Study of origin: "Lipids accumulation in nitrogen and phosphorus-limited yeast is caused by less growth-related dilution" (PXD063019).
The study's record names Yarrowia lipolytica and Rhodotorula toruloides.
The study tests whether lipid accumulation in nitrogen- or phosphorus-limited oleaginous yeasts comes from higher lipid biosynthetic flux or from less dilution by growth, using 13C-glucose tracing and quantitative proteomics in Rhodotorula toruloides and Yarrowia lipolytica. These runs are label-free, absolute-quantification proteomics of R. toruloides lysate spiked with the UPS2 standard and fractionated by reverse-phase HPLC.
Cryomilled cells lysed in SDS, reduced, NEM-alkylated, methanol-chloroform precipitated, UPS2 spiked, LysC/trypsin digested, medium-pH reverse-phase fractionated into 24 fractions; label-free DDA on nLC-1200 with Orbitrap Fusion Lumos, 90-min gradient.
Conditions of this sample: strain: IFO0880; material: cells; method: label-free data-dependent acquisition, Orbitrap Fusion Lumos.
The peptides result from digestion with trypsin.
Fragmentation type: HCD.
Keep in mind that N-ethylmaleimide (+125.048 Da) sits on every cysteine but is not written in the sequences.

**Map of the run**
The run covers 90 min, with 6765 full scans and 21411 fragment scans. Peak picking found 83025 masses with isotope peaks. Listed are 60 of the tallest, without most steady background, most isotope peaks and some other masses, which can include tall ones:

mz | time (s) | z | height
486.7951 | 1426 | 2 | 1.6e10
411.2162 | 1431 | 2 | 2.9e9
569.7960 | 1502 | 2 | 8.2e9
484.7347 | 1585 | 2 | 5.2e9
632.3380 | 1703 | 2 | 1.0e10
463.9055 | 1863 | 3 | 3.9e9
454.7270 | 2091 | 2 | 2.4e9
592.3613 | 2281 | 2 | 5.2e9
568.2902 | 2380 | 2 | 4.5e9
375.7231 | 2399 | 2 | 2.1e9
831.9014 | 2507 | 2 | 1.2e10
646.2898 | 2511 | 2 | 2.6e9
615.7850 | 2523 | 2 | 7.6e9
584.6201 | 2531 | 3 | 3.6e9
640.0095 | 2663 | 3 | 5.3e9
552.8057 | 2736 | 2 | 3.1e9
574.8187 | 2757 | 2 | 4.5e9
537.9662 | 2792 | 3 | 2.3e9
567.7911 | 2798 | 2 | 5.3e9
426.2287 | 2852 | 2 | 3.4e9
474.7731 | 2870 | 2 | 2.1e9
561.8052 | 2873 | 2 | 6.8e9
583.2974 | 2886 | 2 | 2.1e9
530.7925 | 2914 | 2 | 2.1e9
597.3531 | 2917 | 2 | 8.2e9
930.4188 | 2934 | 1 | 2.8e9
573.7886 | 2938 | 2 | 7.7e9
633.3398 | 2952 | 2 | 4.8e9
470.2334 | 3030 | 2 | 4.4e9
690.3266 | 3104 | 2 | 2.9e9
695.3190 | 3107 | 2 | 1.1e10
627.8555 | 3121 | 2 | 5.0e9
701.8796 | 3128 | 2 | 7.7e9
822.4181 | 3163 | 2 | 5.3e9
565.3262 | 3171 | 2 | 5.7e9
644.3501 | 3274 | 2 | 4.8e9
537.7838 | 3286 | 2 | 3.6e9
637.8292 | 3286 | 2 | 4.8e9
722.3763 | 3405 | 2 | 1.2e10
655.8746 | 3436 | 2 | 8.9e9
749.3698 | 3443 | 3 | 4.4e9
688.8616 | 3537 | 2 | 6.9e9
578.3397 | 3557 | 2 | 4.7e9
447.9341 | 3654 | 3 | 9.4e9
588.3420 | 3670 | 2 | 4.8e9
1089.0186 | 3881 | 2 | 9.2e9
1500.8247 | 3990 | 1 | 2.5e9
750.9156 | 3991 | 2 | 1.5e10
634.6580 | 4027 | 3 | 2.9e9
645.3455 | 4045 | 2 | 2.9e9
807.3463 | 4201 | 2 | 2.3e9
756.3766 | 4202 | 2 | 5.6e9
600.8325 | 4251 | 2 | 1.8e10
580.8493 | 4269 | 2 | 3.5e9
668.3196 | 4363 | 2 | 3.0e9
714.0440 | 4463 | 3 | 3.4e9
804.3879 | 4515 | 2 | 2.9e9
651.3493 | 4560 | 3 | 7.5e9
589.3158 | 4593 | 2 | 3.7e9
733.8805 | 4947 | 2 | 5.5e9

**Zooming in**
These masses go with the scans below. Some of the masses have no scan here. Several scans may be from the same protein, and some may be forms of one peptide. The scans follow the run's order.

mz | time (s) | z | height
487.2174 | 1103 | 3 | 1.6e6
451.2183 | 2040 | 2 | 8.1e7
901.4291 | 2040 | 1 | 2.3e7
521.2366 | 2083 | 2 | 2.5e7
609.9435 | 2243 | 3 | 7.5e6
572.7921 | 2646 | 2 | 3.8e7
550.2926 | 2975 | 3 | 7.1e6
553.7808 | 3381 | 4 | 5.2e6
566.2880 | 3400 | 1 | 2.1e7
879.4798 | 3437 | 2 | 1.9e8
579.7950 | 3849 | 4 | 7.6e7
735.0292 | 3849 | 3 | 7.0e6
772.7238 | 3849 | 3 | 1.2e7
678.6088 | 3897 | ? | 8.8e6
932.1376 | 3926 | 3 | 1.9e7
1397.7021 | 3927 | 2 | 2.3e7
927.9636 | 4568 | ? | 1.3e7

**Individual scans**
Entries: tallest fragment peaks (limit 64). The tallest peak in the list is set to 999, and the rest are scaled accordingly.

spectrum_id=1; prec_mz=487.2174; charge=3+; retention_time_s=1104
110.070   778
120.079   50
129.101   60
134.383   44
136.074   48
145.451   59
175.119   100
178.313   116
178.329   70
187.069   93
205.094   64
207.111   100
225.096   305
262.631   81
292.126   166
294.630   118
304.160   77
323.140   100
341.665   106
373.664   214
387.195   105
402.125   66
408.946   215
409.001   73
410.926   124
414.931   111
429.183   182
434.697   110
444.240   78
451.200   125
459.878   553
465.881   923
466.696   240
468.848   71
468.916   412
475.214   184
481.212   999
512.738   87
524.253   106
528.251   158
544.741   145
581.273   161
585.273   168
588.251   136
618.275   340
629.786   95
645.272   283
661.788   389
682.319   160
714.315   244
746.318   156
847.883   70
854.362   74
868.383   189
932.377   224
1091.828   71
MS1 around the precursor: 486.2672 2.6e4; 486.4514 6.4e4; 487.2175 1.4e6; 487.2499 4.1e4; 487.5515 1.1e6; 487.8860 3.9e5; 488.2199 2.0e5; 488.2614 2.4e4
Assignments: 175.12 y1 +R | 304.16 y2 +E | 451.20 y3 +M[Oxidation] | 588.25 y4 +H | 294.63 y4^2 | 645.27 y5 +G | 323.14 y5^2 | 746.32 y6 +T | 373.66 y6^2 | 932.38 y8 +GE | 466.70 y8^2 | 544.74 y10^2 +GV | 618.28 y11^2 +F | 661.79 y12^2 +S | 225.10 b2 +HS | 429.18 b4 +FG | 528.25 b5 +V | 585.27 b6 +G | 714.32 b7 +E | 387.20 y3-CH4SO | 524.25 y4-CH4SO | 262.63 y4-CH4SO^2 | 581.27 y5-CH4SO | 682.32 y6-CH4SO | 341.67 y6-CH4SO^2 | 868.38 y8-CH4SO | 434.70 y8-CH4SO^2 | 512.74 y10-CH4SO^2 | 629.79 y12-CH4SO^2 | 854.36 b9-H2O | 465.88 precursor-CH4SO^3 | 481.21 precursor-H2O^3 | 187.07 int. GE | 205.09 int. FG | 292.13 int. SFG | 110.07 imm H | 120.08 imm F
Interpretation: HSFGVGETGHM[Oxidation]ER
Assignment confidence: 0.99
Source protein: Cell division control protein (AAT19DRAFT_9270, A0A2T0AJP0)

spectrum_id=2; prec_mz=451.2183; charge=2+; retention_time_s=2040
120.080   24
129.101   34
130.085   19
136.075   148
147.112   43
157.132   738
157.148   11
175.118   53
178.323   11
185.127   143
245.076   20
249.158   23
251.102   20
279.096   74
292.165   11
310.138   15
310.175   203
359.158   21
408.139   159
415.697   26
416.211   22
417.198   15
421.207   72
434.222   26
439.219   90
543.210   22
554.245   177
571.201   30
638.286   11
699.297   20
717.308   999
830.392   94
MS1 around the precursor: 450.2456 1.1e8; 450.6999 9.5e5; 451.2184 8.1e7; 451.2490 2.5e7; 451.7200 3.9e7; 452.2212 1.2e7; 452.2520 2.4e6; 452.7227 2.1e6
Assignments: 147.11 y1 +K | 310.18 y2 +Y | 439.22 y3 +E | 554.25 y4 +D | 717.31 y5 +Y | 359.16 y5^2 | 830.39 y6 +L | 415.70 y6^2 | 185.13 b2 +AL | 129.10 y1-H2O | 130.09 y1-NH3 | 292.17 y2-H2O | 421.21 y3-H2O | 699.30 y5-H2O | 157.13 a2 | 245.08 int. DE | 251.10 int. YD-CO | 279.10 int. YD | 408.14 int. YDE | 571.20 int. YDEY | 136.08 imm Y
Interpretation: ALYDEYK
Assignment confidence: 0.99
Source protein: BY PROTMAP: gi|472586323|gb|EMS23851.1| protein of DUF0538 family [Rhodosporidium toruloides NP11] gi|647397590|emb|CDR40738.1| RHTO0S05e06788g1_1 [Rhodosporidium toruloides] (FGENESH: predicted gene_12.138, A0A0K3CN45)

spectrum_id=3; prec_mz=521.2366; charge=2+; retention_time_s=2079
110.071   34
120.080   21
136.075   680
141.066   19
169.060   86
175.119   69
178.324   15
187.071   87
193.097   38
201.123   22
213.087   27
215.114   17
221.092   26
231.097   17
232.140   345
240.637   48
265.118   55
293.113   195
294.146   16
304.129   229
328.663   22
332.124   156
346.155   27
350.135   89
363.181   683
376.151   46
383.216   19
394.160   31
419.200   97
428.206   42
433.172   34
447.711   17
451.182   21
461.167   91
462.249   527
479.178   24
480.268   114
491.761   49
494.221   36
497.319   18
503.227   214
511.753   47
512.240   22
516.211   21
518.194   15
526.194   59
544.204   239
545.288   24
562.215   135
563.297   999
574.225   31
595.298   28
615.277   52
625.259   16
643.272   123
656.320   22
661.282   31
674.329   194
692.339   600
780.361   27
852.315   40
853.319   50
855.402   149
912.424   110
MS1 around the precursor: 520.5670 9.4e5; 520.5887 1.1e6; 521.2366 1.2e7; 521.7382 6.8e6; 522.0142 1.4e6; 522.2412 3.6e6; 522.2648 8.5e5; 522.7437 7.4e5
Assignments: 175.12 y1 +R | 232.14 y2 +G | 363.18 y3 +M | 462.25 y4 +V | 563.30 y5 +T | 692.34 y6 +E | 855.40 y7 +Y | 428.21 y7^2 | 912.42 y8 +G | 187.07 b2 +EG | 350.14 b3 +Y | 479.18 b4 +E | 215.11 y2-NH3 | 346.16 y3-NH3 | 545.29 y5-H2O | 674.33 y6-H2O | 419.20 y7-H2O^2 | 447.71 y8-H2O^2 | 169.06 b2-H2O | 332.12 b3-H2O | 461.17 b4-H2O | 562.22 b5-H2O | 661.28 b6-H2O | 451.18 a4 | 193.10 int. GY-CO | 201.12 int. TV | 213.09 int. ET-H2O | 221.09 int. GY | 231.10 int. ET | 265.12 int. YE-CO | 293.11 int. YE | 376.15 int. YET-H2O | 394.16 int. YET | 136.08 imm Y
Interpretation: EGYETVMGR
Assignment confidence: 0.99
Source protein: Cell division control protein (AAT19DRAFT_9270, A0A2T0AJP0)
Probable second peptide in the scan: HSEYGYDLDPAHR (3+), giving 383.22 y3 | 480.27 y4 | 574.23 b5 | 595.30 y5 | 852.32 b7

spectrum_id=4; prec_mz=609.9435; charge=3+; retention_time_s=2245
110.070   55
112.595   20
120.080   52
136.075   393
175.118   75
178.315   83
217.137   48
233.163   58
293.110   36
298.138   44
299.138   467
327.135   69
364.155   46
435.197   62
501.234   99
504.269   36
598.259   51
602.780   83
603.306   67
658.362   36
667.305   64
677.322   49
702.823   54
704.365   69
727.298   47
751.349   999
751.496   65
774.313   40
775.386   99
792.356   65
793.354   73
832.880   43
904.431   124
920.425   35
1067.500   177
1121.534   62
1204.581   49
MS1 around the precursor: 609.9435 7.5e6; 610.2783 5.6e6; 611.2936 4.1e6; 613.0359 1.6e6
Assignments: 175.12 y1 +R | 603.31 y5 | 704.37 y6 +T | 775.39 y7 +A | 904.43 y8 +E | 1067.50 y9 +Y | 1204.58 y10 +H | 602.78 y10^2 | 667.31 y11^2 +E | 702.82 y12^2 +A | 751.35 y13^2 +P | 501.23 y13^3 | 832.88 y14^2 +Y | 327.14 b2 +YY | 299.14 a2 | 298.14 int. PAE | 435.20 int. PAEH | 598.26 int. PAEHY | 110.07 imm H | 136.08 imm Y
Interpretation: YYPAEHYEATGEIER
Assignment confidence: 0.99
Source protein: BY PROTMAP: gi|472582219|gb|EMS19915.1| MFS monocarboxylate transporter [Rhodosporidium toruloides NP11] gi|647399678|emb|CDR44583.1| RHTO0S09e06634g1_1 [Rhodosporidium toruloides] (FGENESH: predicted gene_11.71, A0A0K3CJ71)

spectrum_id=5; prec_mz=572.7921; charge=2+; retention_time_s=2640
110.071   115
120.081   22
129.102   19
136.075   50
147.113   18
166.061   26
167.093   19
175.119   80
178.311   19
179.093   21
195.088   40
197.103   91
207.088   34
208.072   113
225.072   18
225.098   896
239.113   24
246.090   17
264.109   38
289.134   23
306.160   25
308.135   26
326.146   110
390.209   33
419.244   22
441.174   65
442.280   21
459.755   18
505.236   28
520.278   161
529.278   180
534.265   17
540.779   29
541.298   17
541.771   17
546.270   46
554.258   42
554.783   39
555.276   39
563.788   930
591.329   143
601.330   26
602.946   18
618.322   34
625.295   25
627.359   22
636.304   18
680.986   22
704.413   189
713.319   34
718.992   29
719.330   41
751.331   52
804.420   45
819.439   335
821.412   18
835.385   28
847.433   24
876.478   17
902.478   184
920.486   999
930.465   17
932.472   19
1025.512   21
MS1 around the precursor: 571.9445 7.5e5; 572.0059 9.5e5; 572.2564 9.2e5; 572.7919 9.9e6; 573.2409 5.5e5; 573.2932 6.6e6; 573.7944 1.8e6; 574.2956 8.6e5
Assignments: 175.12 y1 +R | 306.16 y2 +M | 419.24 y3 +L | 591.33 y5 +AT | 704.41 y6 +L | 819.44 y7 +D | 920.49 y8 +T | 529.28 y9^2 +H | 225.10 b2 +SH | 326.15 b3 +T | 441.17 b4 +D | 554.26 b5 +L | 625.30 b6 +A | 289.13 y2-NH3 | 902.48 y8-H2O | 207.09 b2-H2O | 308.14 b3-H2O | 821.41 b8-H2O | 197.10 a2 | 563.79 precursor-H2O^2 | 239.11 int. HT | 110.07 imm H
Interpretation: SHTDLATLMR
Assignment confidence: 0.99
Source protein: Cell division control protein (AAT19DRAFT_9270, A0A2T0AJP0)

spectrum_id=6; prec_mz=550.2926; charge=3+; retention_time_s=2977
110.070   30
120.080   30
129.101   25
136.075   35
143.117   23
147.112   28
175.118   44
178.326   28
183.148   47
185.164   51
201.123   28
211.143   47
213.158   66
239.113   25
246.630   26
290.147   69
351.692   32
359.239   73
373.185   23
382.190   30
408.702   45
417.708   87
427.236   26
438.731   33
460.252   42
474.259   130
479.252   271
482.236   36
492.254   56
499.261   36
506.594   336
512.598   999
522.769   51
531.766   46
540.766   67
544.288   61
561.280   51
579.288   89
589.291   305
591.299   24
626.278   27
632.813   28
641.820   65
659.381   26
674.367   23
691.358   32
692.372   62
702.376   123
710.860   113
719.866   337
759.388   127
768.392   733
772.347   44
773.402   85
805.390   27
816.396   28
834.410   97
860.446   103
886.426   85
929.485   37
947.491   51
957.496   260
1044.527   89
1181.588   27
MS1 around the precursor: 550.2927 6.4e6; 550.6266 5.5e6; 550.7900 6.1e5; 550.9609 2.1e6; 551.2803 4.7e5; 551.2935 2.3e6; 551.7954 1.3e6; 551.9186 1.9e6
Assignments: 175.12 y1 +R | 359.24 y3 +IA | 589.29 y5 +DD | 702.38 y6 +I | 351.69 y6^2 | 860.45 y8 +SA | 957.50 y9 +P | 479.25 y9^2 | 1044.53 y10 +S | 522.77 y10^2 | 1181.59 y11 +H | 591.30 y11^2 | 641.82 y12^2 +T | 691.36 y13^2 +V | 719.87 y14^2 +G | 768.39 y15^2 +P | 512.60 y15^3 | 211.14 b2 +IP | 692.37 b7 | 438.73 b9^2 +PS | 947.49 b10 +A | 632.81 y12-H2O^2 | 710.86 y14-H2O^2 | 759.39 y15-H2O^2 | 674.37 b7-H2O | 929.49 b10-H2O | 183.15 a2 | 544.29 precursor-H2O^3 | 201.12 int. VT | 239.11 int. TH | 492.25 int. PGVTH | 579.29 int. PGVTHS | 110.07 imm H
Interpretation: IPGVTHSPSAIDDIAR
Assignment confidence: 0.99
Source protein: Cell division control protein (AAT19DRAFT_9270, A0A2T0AJP0)

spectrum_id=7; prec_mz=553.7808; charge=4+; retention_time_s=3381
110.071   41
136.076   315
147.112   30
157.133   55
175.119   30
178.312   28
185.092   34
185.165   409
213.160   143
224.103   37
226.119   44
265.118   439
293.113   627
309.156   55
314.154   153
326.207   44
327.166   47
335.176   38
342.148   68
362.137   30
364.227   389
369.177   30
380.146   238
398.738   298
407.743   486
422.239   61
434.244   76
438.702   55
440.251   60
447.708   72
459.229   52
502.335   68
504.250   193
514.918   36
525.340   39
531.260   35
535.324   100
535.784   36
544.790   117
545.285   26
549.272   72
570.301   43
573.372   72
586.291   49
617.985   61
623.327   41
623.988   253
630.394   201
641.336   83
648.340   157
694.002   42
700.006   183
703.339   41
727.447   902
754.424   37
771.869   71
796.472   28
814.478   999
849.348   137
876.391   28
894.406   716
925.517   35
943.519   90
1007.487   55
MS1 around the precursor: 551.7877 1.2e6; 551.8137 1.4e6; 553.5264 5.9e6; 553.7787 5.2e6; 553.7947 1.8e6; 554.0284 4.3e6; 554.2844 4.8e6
Assignments: 147.11 y1 +K | 570.30 y5 | 641.34 y6 +A | 754.42 y7 +L | 703.34 y13^2 | 771.87 y14^2 +H | 514.92 y14^3 | 586.29 y16^3 +TL | 623.99 y17^3 +L | 700.01 y18^3 +C | 342.15 b2 +LC | 623.33 y6-H2O | 314.15 a2 | 549.27 precursor-NH3^4 | 110.07 imm H | 136.08 imm Y
Interpretation: LCLTLHTNEGSYLAHTQGK via the M+1 peak
Assignment confidence: 0.65
Source protein: BY PROTMAP: gi|342320986|gb|EGU12924.1| Splicing factor 3a [Rhodotorula glutinis ATCC 204091] (FGENESH: predicted gene_5.416, A0A0K3CEN4), if the peptide is right

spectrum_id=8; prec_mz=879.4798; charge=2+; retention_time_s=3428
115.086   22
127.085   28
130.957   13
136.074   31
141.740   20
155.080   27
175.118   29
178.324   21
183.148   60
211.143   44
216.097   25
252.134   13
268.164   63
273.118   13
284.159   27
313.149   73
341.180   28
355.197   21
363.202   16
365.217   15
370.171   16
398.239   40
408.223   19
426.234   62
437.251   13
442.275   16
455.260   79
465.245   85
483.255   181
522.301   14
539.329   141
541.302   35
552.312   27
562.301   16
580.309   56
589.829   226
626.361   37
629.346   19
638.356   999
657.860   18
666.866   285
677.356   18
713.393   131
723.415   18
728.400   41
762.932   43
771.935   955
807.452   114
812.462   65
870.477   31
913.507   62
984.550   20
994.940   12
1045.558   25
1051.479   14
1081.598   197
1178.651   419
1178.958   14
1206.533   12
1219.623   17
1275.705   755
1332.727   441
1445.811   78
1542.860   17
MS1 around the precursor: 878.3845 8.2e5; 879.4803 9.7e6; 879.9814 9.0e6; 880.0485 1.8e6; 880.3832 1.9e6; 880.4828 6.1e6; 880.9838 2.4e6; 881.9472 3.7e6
Assignments: 175.12 y1 +R | 442.28 y4 +PGI | 539.33 y5 +P | 626.36 y6 +S | 713.39 y7 +S | 812.46 y8 +V | 913.51 y9 +T | 984.55 y10 +A | 1081.60 y11 +P | 541.30 y11^2 | 1178.65 y12 +P | 589.83 y12^2 | 1275.71 y13 +P | 638.36 y13^2 | 1332.73 y14 +G | 666.87 y14^2 | 1445.81 y15 +L | 723.42 y15^2 | 1542.86 y16 +P | 771.94 y16^2 | 807.45 y17^2 +A | 216.10 b3 +SGA | 313.15 b4 +P | 426.23 b5 +L | 483.26 b6 +G | 580.31 b7 +P | 677.36 b8 +P | 1045.56 b12 | 1219.62 b14 +SS | 522.30 y5-NH3 | 629.35 y13-H2O^2 | 657.86 y14-H2O^2 | 762.93 y16-H2O^2 | 408.22 b5-H2O | 465.25 b6-H2O | 562.30 b7-H2O | 398.24 a5 | 455.26 a6 | 552.31 a7 | 870.48 precursor-H2O^2 | 127.09 int. GP-CO | 155.08 int. GP | 183.15 int. PL-CO | 211.14 int. PL | 252.13 int. GPP | 268.16 int. PLG | 363.20 int. PPPA | 365.22 int. PLGP
Interpretation: SGAPLGPPPATVSSPPGIR
Assignment confidence: 0.99
Source protein: Stress response protein NST1 (FGENESH: predicted gene_13.259, A0A0K3CNL1)

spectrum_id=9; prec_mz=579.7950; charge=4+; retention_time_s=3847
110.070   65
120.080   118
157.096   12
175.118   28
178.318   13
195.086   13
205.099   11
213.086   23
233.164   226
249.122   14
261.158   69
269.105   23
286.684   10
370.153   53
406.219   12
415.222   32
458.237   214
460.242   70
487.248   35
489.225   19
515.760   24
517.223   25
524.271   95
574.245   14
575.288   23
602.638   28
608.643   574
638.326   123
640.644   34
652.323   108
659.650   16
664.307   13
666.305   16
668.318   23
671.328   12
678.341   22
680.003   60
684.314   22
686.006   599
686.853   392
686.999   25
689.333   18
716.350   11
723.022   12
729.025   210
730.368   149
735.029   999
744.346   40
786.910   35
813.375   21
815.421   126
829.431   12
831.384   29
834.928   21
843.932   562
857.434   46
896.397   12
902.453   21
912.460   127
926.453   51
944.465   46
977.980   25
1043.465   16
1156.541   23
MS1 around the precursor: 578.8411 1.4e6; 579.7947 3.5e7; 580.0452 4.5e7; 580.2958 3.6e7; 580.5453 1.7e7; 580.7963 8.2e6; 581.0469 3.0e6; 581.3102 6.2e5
Assignments: 175.12 y1 +R | 286.68 y4^2 +QIR | 460.24 y7^2 +SME | 524.27 y8^2 +Q | 638.33 y10^2 +DL | 686.85 y11^2 +P | 458.24 y11^3 | 730.37 y12^2 +S | 487.25 y12^3 | 786.91 y13^2 +L | 815.42 y14^2 +G | 843.93 y15^2 +G | 912.46 y16^2 +H | 608.64 y16^3 | 977.98 y17^2 +M | 652.32 y17^3 | 686.01 y18^3 +T | 735.03 y19^3 +F | 261.16 b2 +IF | 744.35 b7 | 857.43 b8 +L | 944.47 b9 +S | 1156.54 b11 +PD | 902.45 y7-NH3 | 515.76 y8-NH3^2 | 678.34 y11-NH3^2 | 834.93 y15-H2O^2 | 926.45 b9-H2O | 233.16 a2 | 716.35 a7 | 575.29 precursor-H2O^4 | 195.09 int. HG | 213.09 int. PD | 249.12 int. FT | 269.11 int. MH | 370.15 int. TMH | 517.22 int. FTMH | 110.07 imm H | 120.08 imm F
Interpretation: IFTMHGGLSPDLQSMEQIRR
Assignment confidence: 0.99
Source protein: Serine/threonine-protein phosphatase (AAT19DRAFT_11453, A0A061BFT5)

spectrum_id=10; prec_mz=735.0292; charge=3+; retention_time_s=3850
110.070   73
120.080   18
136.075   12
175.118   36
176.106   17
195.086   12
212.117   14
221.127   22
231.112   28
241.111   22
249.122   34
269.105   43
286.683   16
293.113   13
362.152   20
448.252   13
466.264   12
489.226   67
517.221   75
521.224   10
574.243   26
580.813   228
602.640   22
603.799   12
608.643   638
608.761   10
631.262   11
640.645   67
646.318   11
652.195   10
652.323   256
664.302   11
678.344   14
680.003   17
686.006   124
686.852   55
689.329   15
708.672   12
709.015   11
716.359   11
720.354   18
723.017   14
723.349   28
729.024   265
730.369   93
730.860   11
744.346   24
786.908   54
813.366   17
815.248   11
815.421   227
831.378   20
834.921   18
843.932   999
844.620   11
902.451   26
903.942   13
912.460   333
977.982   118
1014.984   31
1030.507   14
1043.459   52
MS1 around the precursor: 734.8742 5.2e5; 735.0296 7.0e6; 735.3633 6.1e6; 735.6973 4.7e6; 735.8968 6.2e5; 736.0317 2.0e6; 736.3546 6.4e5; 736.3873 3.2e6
Relative to scan 9, the neutral mass is about 113.09 Da lighter. The two peak together, so the shorter may have broken off the longer in the ion source. The peaks in common include that scan's y13^2, y14^2, y15^2, y16^2, y16^3, y17^2, y17^3 and y18^3. Moved by the same mass: scan 9's b7 to 631.26 (b6 here), b8 to 744.35 (b7 here), b9 to 831.38 (b8 here), b11 to 1043.46 (b10 here).
Assignments: 175.12 y1 +R | 286.68 y4^2 +QIR | 580.81 y9^2 | 686.85 y11^2 +PD | 730.37 y12^2 +S | 786.91 y13^2 +L | 815.42 y14^2 +G | 843.93 y15^2 +G | 912.46 y16^2 +H | 608.64 y16^3 | 977.98 y17^2 +M | 652.32 y17^3 | 686.01 y18^3 +T | 249.12 b2 +FT | 517.22 b4 +MH | 574.24 b5 +G | 631.26 b6 +G | 744.35 b7 +L | 831.38 b8 +S | 1043.46 b10 +PD | 1014.98 b18^2 | 902.45 y7-NH3 | 1030.51 y8-NH3 | 678.34 y11-NH3^2 | 834.92 y15-H2O^2 | 903.94 y16-NH3^2 | 231.11 b2-H2O | 362.15 b3-H2O | 813.37 b8-H2O | 221.13 a2 | 489.23 a4 | 729.02 precursor-H2O^3 | 195.09 int. HG | 241.11 int. MH-CO | 269.11 int. MH | 110.07 imm H | 120.08 imm F
Interpretation: FTMHGGLSPDLQSMEQIRR
Assignment confidence: 0.99
Source protein: Serine/threonine-protein phosphatase (AAT19DRAFT_11453, A0A061BFT5)

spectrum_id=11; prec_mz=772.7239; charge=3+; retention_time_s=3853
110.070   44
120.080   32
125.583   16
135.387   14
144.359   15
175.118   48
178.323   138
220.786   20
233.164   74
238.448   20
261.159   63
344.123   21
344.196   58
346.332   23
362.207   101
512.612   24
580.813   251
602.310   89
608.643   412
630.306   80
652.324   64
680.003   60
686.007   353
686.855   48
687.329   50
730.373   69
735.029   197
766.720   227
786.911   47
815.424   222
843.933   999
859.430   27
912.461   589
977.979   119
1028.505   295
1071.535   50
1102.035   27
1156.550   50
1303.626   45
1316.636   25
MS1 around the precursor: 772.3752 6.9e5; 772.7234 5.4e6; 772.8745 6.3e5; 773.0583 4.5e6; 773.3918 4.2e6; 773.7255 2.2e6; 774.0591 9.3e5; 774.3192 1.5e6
Same neutral mass as scan 9, at another charge and at about the same time. Recurring here: scan 9's y13^2, y14^2, y15^2, y16^2, y17^2, y17^3, y18^3 and y19^3.
Assignments: 175.12 y1 +R | 580.81 y9^2 | 686.86 y11^2 +PD | 730.37 y12^2 +S | 786.91 y13^2 +L | 815.42 y14^2 +G | 843.93 y15^2 +G | 912.46 y16^2 +H | 977.98 y17^2 +M | 652.32 y17^3 | 1028.51 y18^2 +T | 686.01 y18^3 | 1102.04 y19^2 +F | 735.03 y19^3 | 261.16 b2 +IF | 362.21 b3 +T | 630.31 b5 +MH | 687.33 b6 +G | 1156.55 b11 | 1071.54 b19^2 | 344.20 b3-H2O | 233.16 a2 | 602.31 a5 | 766.72 precursor-H2O^3 | 110.07 imm H | 120.08 imm F
Interpretation: IFTMHGGLSPDLQSMEQIRR
Assignment confidence: 0.99
Source protein: Serine/threonine-protein phosphatase (AAT19DRAFT_11453, A0A061BFT5)

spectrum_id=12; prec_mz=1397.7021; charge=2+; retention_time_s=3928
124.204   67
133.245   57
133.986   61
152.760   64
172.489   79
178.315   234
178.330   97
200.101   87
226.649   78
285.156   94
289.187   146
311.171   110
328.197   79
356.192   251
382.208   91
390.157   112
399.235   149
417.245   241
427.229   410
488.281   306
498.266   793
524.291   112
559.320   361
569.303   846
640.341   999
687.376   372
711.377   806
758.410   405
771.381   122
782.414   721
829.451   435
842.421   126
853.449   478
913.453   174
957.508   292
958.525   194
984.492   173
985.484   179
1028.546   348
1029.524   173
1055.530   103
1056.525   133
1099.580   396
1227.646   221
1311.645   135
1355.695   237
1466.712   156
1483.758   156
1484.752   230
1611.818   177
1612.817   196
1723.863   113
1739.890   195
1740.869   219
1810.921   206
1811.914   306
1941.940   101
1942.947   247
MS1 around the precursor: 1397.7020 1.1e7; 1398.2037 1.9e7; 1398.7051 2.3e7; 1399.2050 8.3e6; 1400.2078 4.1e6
Assignments: 289.19 y3 +AAK | 417.25 y4 +Q | 488.28 y5 +A | 559.32 y6 +A | 687.38 y7 +Q | 758.41 y8 +A | 829.45 y9 +A | 957.51 y10 +Q | 1028.55 y11 +A | 1099.58 y12 +A | 1227.65 y13 +Q | 1355.70 y14 +Q | 1483.76 y15 +Q | 1611.82 y16 +Q | 1810.92 y18 +AQ | 1941.94 y19 +M | 285.16 b4 | 356.19 b5 +A | 427.23 b6 +A | 498.27 b7 +A | 569.30 b8 +A | 640.34 b9 +A | 711.38 b10 +A | 782.41 b11 +A | 853.45 b12 +A | 984.49 b13 +M | 1055.53 b14 +A | 1311.65 b16 +QQ | 399.24 y4-H2O | 328.20 a5 | 200.10 int. AQ | 1056.53 b14 iso1 | 1484.75 y15 iso1 | 1612.82 y16 iso1 | 1811.91 y18 iso1
Interpretation: AAAAAAAAAAAAMAQQQQQAAQAAQAAQAAK
Assignment confidence: 0.99
Source protein: Stress response protein NST1 (FGENESH: predicted gene_13.259, A0A0K3CNL1)

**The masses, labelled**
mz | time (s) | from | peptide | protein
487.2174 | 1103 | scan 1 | HSFGVGETGHM[Oxidation]ER | Cell division control protein (A0A2T0AJP0)
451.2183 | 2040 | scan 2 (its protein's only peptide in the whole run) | ALYDEYK | BY PROTMAP: gi|472586323|gb|EMS23851.1| protein of DUF0538 family [Rhodosporidium toruloides NP11] gi|647397590|emb|CDR40738.1| RHTO0S05e06788g1_1 [Rhodosporidium toruloides] (A0A0K3CN45) (rests on one peptide)
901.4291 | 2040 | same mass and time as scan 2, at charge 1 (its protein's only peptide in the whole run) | ALYDEYK | BY PROTMAP: gi|472586323|gb|EMS23851.1| protein of DUF0538 family [Rhodosporidium toruloides NP11] gi|647397590|emb|CDR40738.1| RHTO0S05e06788g1_1 [Rhodosporidium toruloides] (A0A0K3CN45) (rests on one peptide)
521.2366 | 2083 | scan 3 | EGYETVMGR | Cell division control protein (A0A2T0AJP0)
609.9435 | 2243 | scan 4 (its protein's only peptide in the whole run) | YYPAEHYEATGEIER | BY PROTMAP: gi|472582219|gb|EMS19915.1| MFS monocarboxylate transporter [Rhodosporidium toruloides NP11] gi|647399678|emb|CDR44583.1| RHTO0S09e06634g1_1 [Rhodosporidium toruloides] (A0A0K3CJ71) (rests on one peptide)
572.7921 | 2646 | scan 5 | SHTDLATLMR | Cell division control protein (A0A2T0AJP0)
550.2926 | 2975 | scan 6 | IPGVTHSPSAIDDIAR | Cell division control protein (A0A2T0AJP0)
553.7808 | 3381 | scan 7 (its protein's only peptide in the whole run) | LCLTLHTNEGSYLAHTQGK via the M+1 peak (uncertain) | BY PROTMAP: gi|342320986|gb|EGU12924.1| Splicing factor 3a [Rhodotorula glutinis ATCC 204091] (A0A0K3CEN4), if the peptide is right (rests on one peptide)
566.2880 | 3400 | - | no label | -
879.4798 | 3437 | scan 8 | SGAPLGPPPATVSSPPGIR | Stress response protein NST1 (A0A0K3CNL1)
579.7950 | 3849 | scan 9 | IFTMHGGLSPDLQSMEQIRR | Serine/threonine-protein phosphatase (A0A061BFT5)
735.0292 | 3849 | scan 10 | FTMHGGLSPDLQSMEQIRR | Serine/threonine-protein phosphatase (A0A061BFT5)
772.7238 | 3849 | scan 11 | IFTMHGGLSPDLQSMEQIRR | Serine/threonine-protein phosphatase (A0A061BFT5)
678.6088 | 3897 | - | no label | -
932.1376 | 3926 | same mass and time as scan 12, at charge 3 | AAAAAAAAAAAAMAQQQQQAAQAAQAAQAAK | Stress response protein NST1 (A0A0K3CNL1)
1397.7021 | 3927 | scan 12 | AAAAAAAAAAAAMAQQQQQAAQAAQAAQAAK | Stress response protein NST1 (A0A0K3CNL1)
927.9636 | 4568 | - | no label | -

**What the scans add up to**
- Scans 1, 3, 5 and 6: 4 peptides of Cell division control protein (AAT19DRAFT_9270, A0A2T0AJP0). These scans cover residues 63-71, 106-118, 133-142 and 349-364 of its 1002 residues.
- Scans 8 and 12: 2 peptides of Stress response protein NST1 (FGENESH: predicted gene_13.259, A0A0K3CNL1). These scans cover residues 364-394 and 1217-1235 of its 1458 residues.
- Scans 9, 10 and 11: 2 peptides of Serine/threonine-protein phosphatase (AAT19DRAFT_11453, A0A061BFT5). These scans cover residues 170-189 of its 328 residues.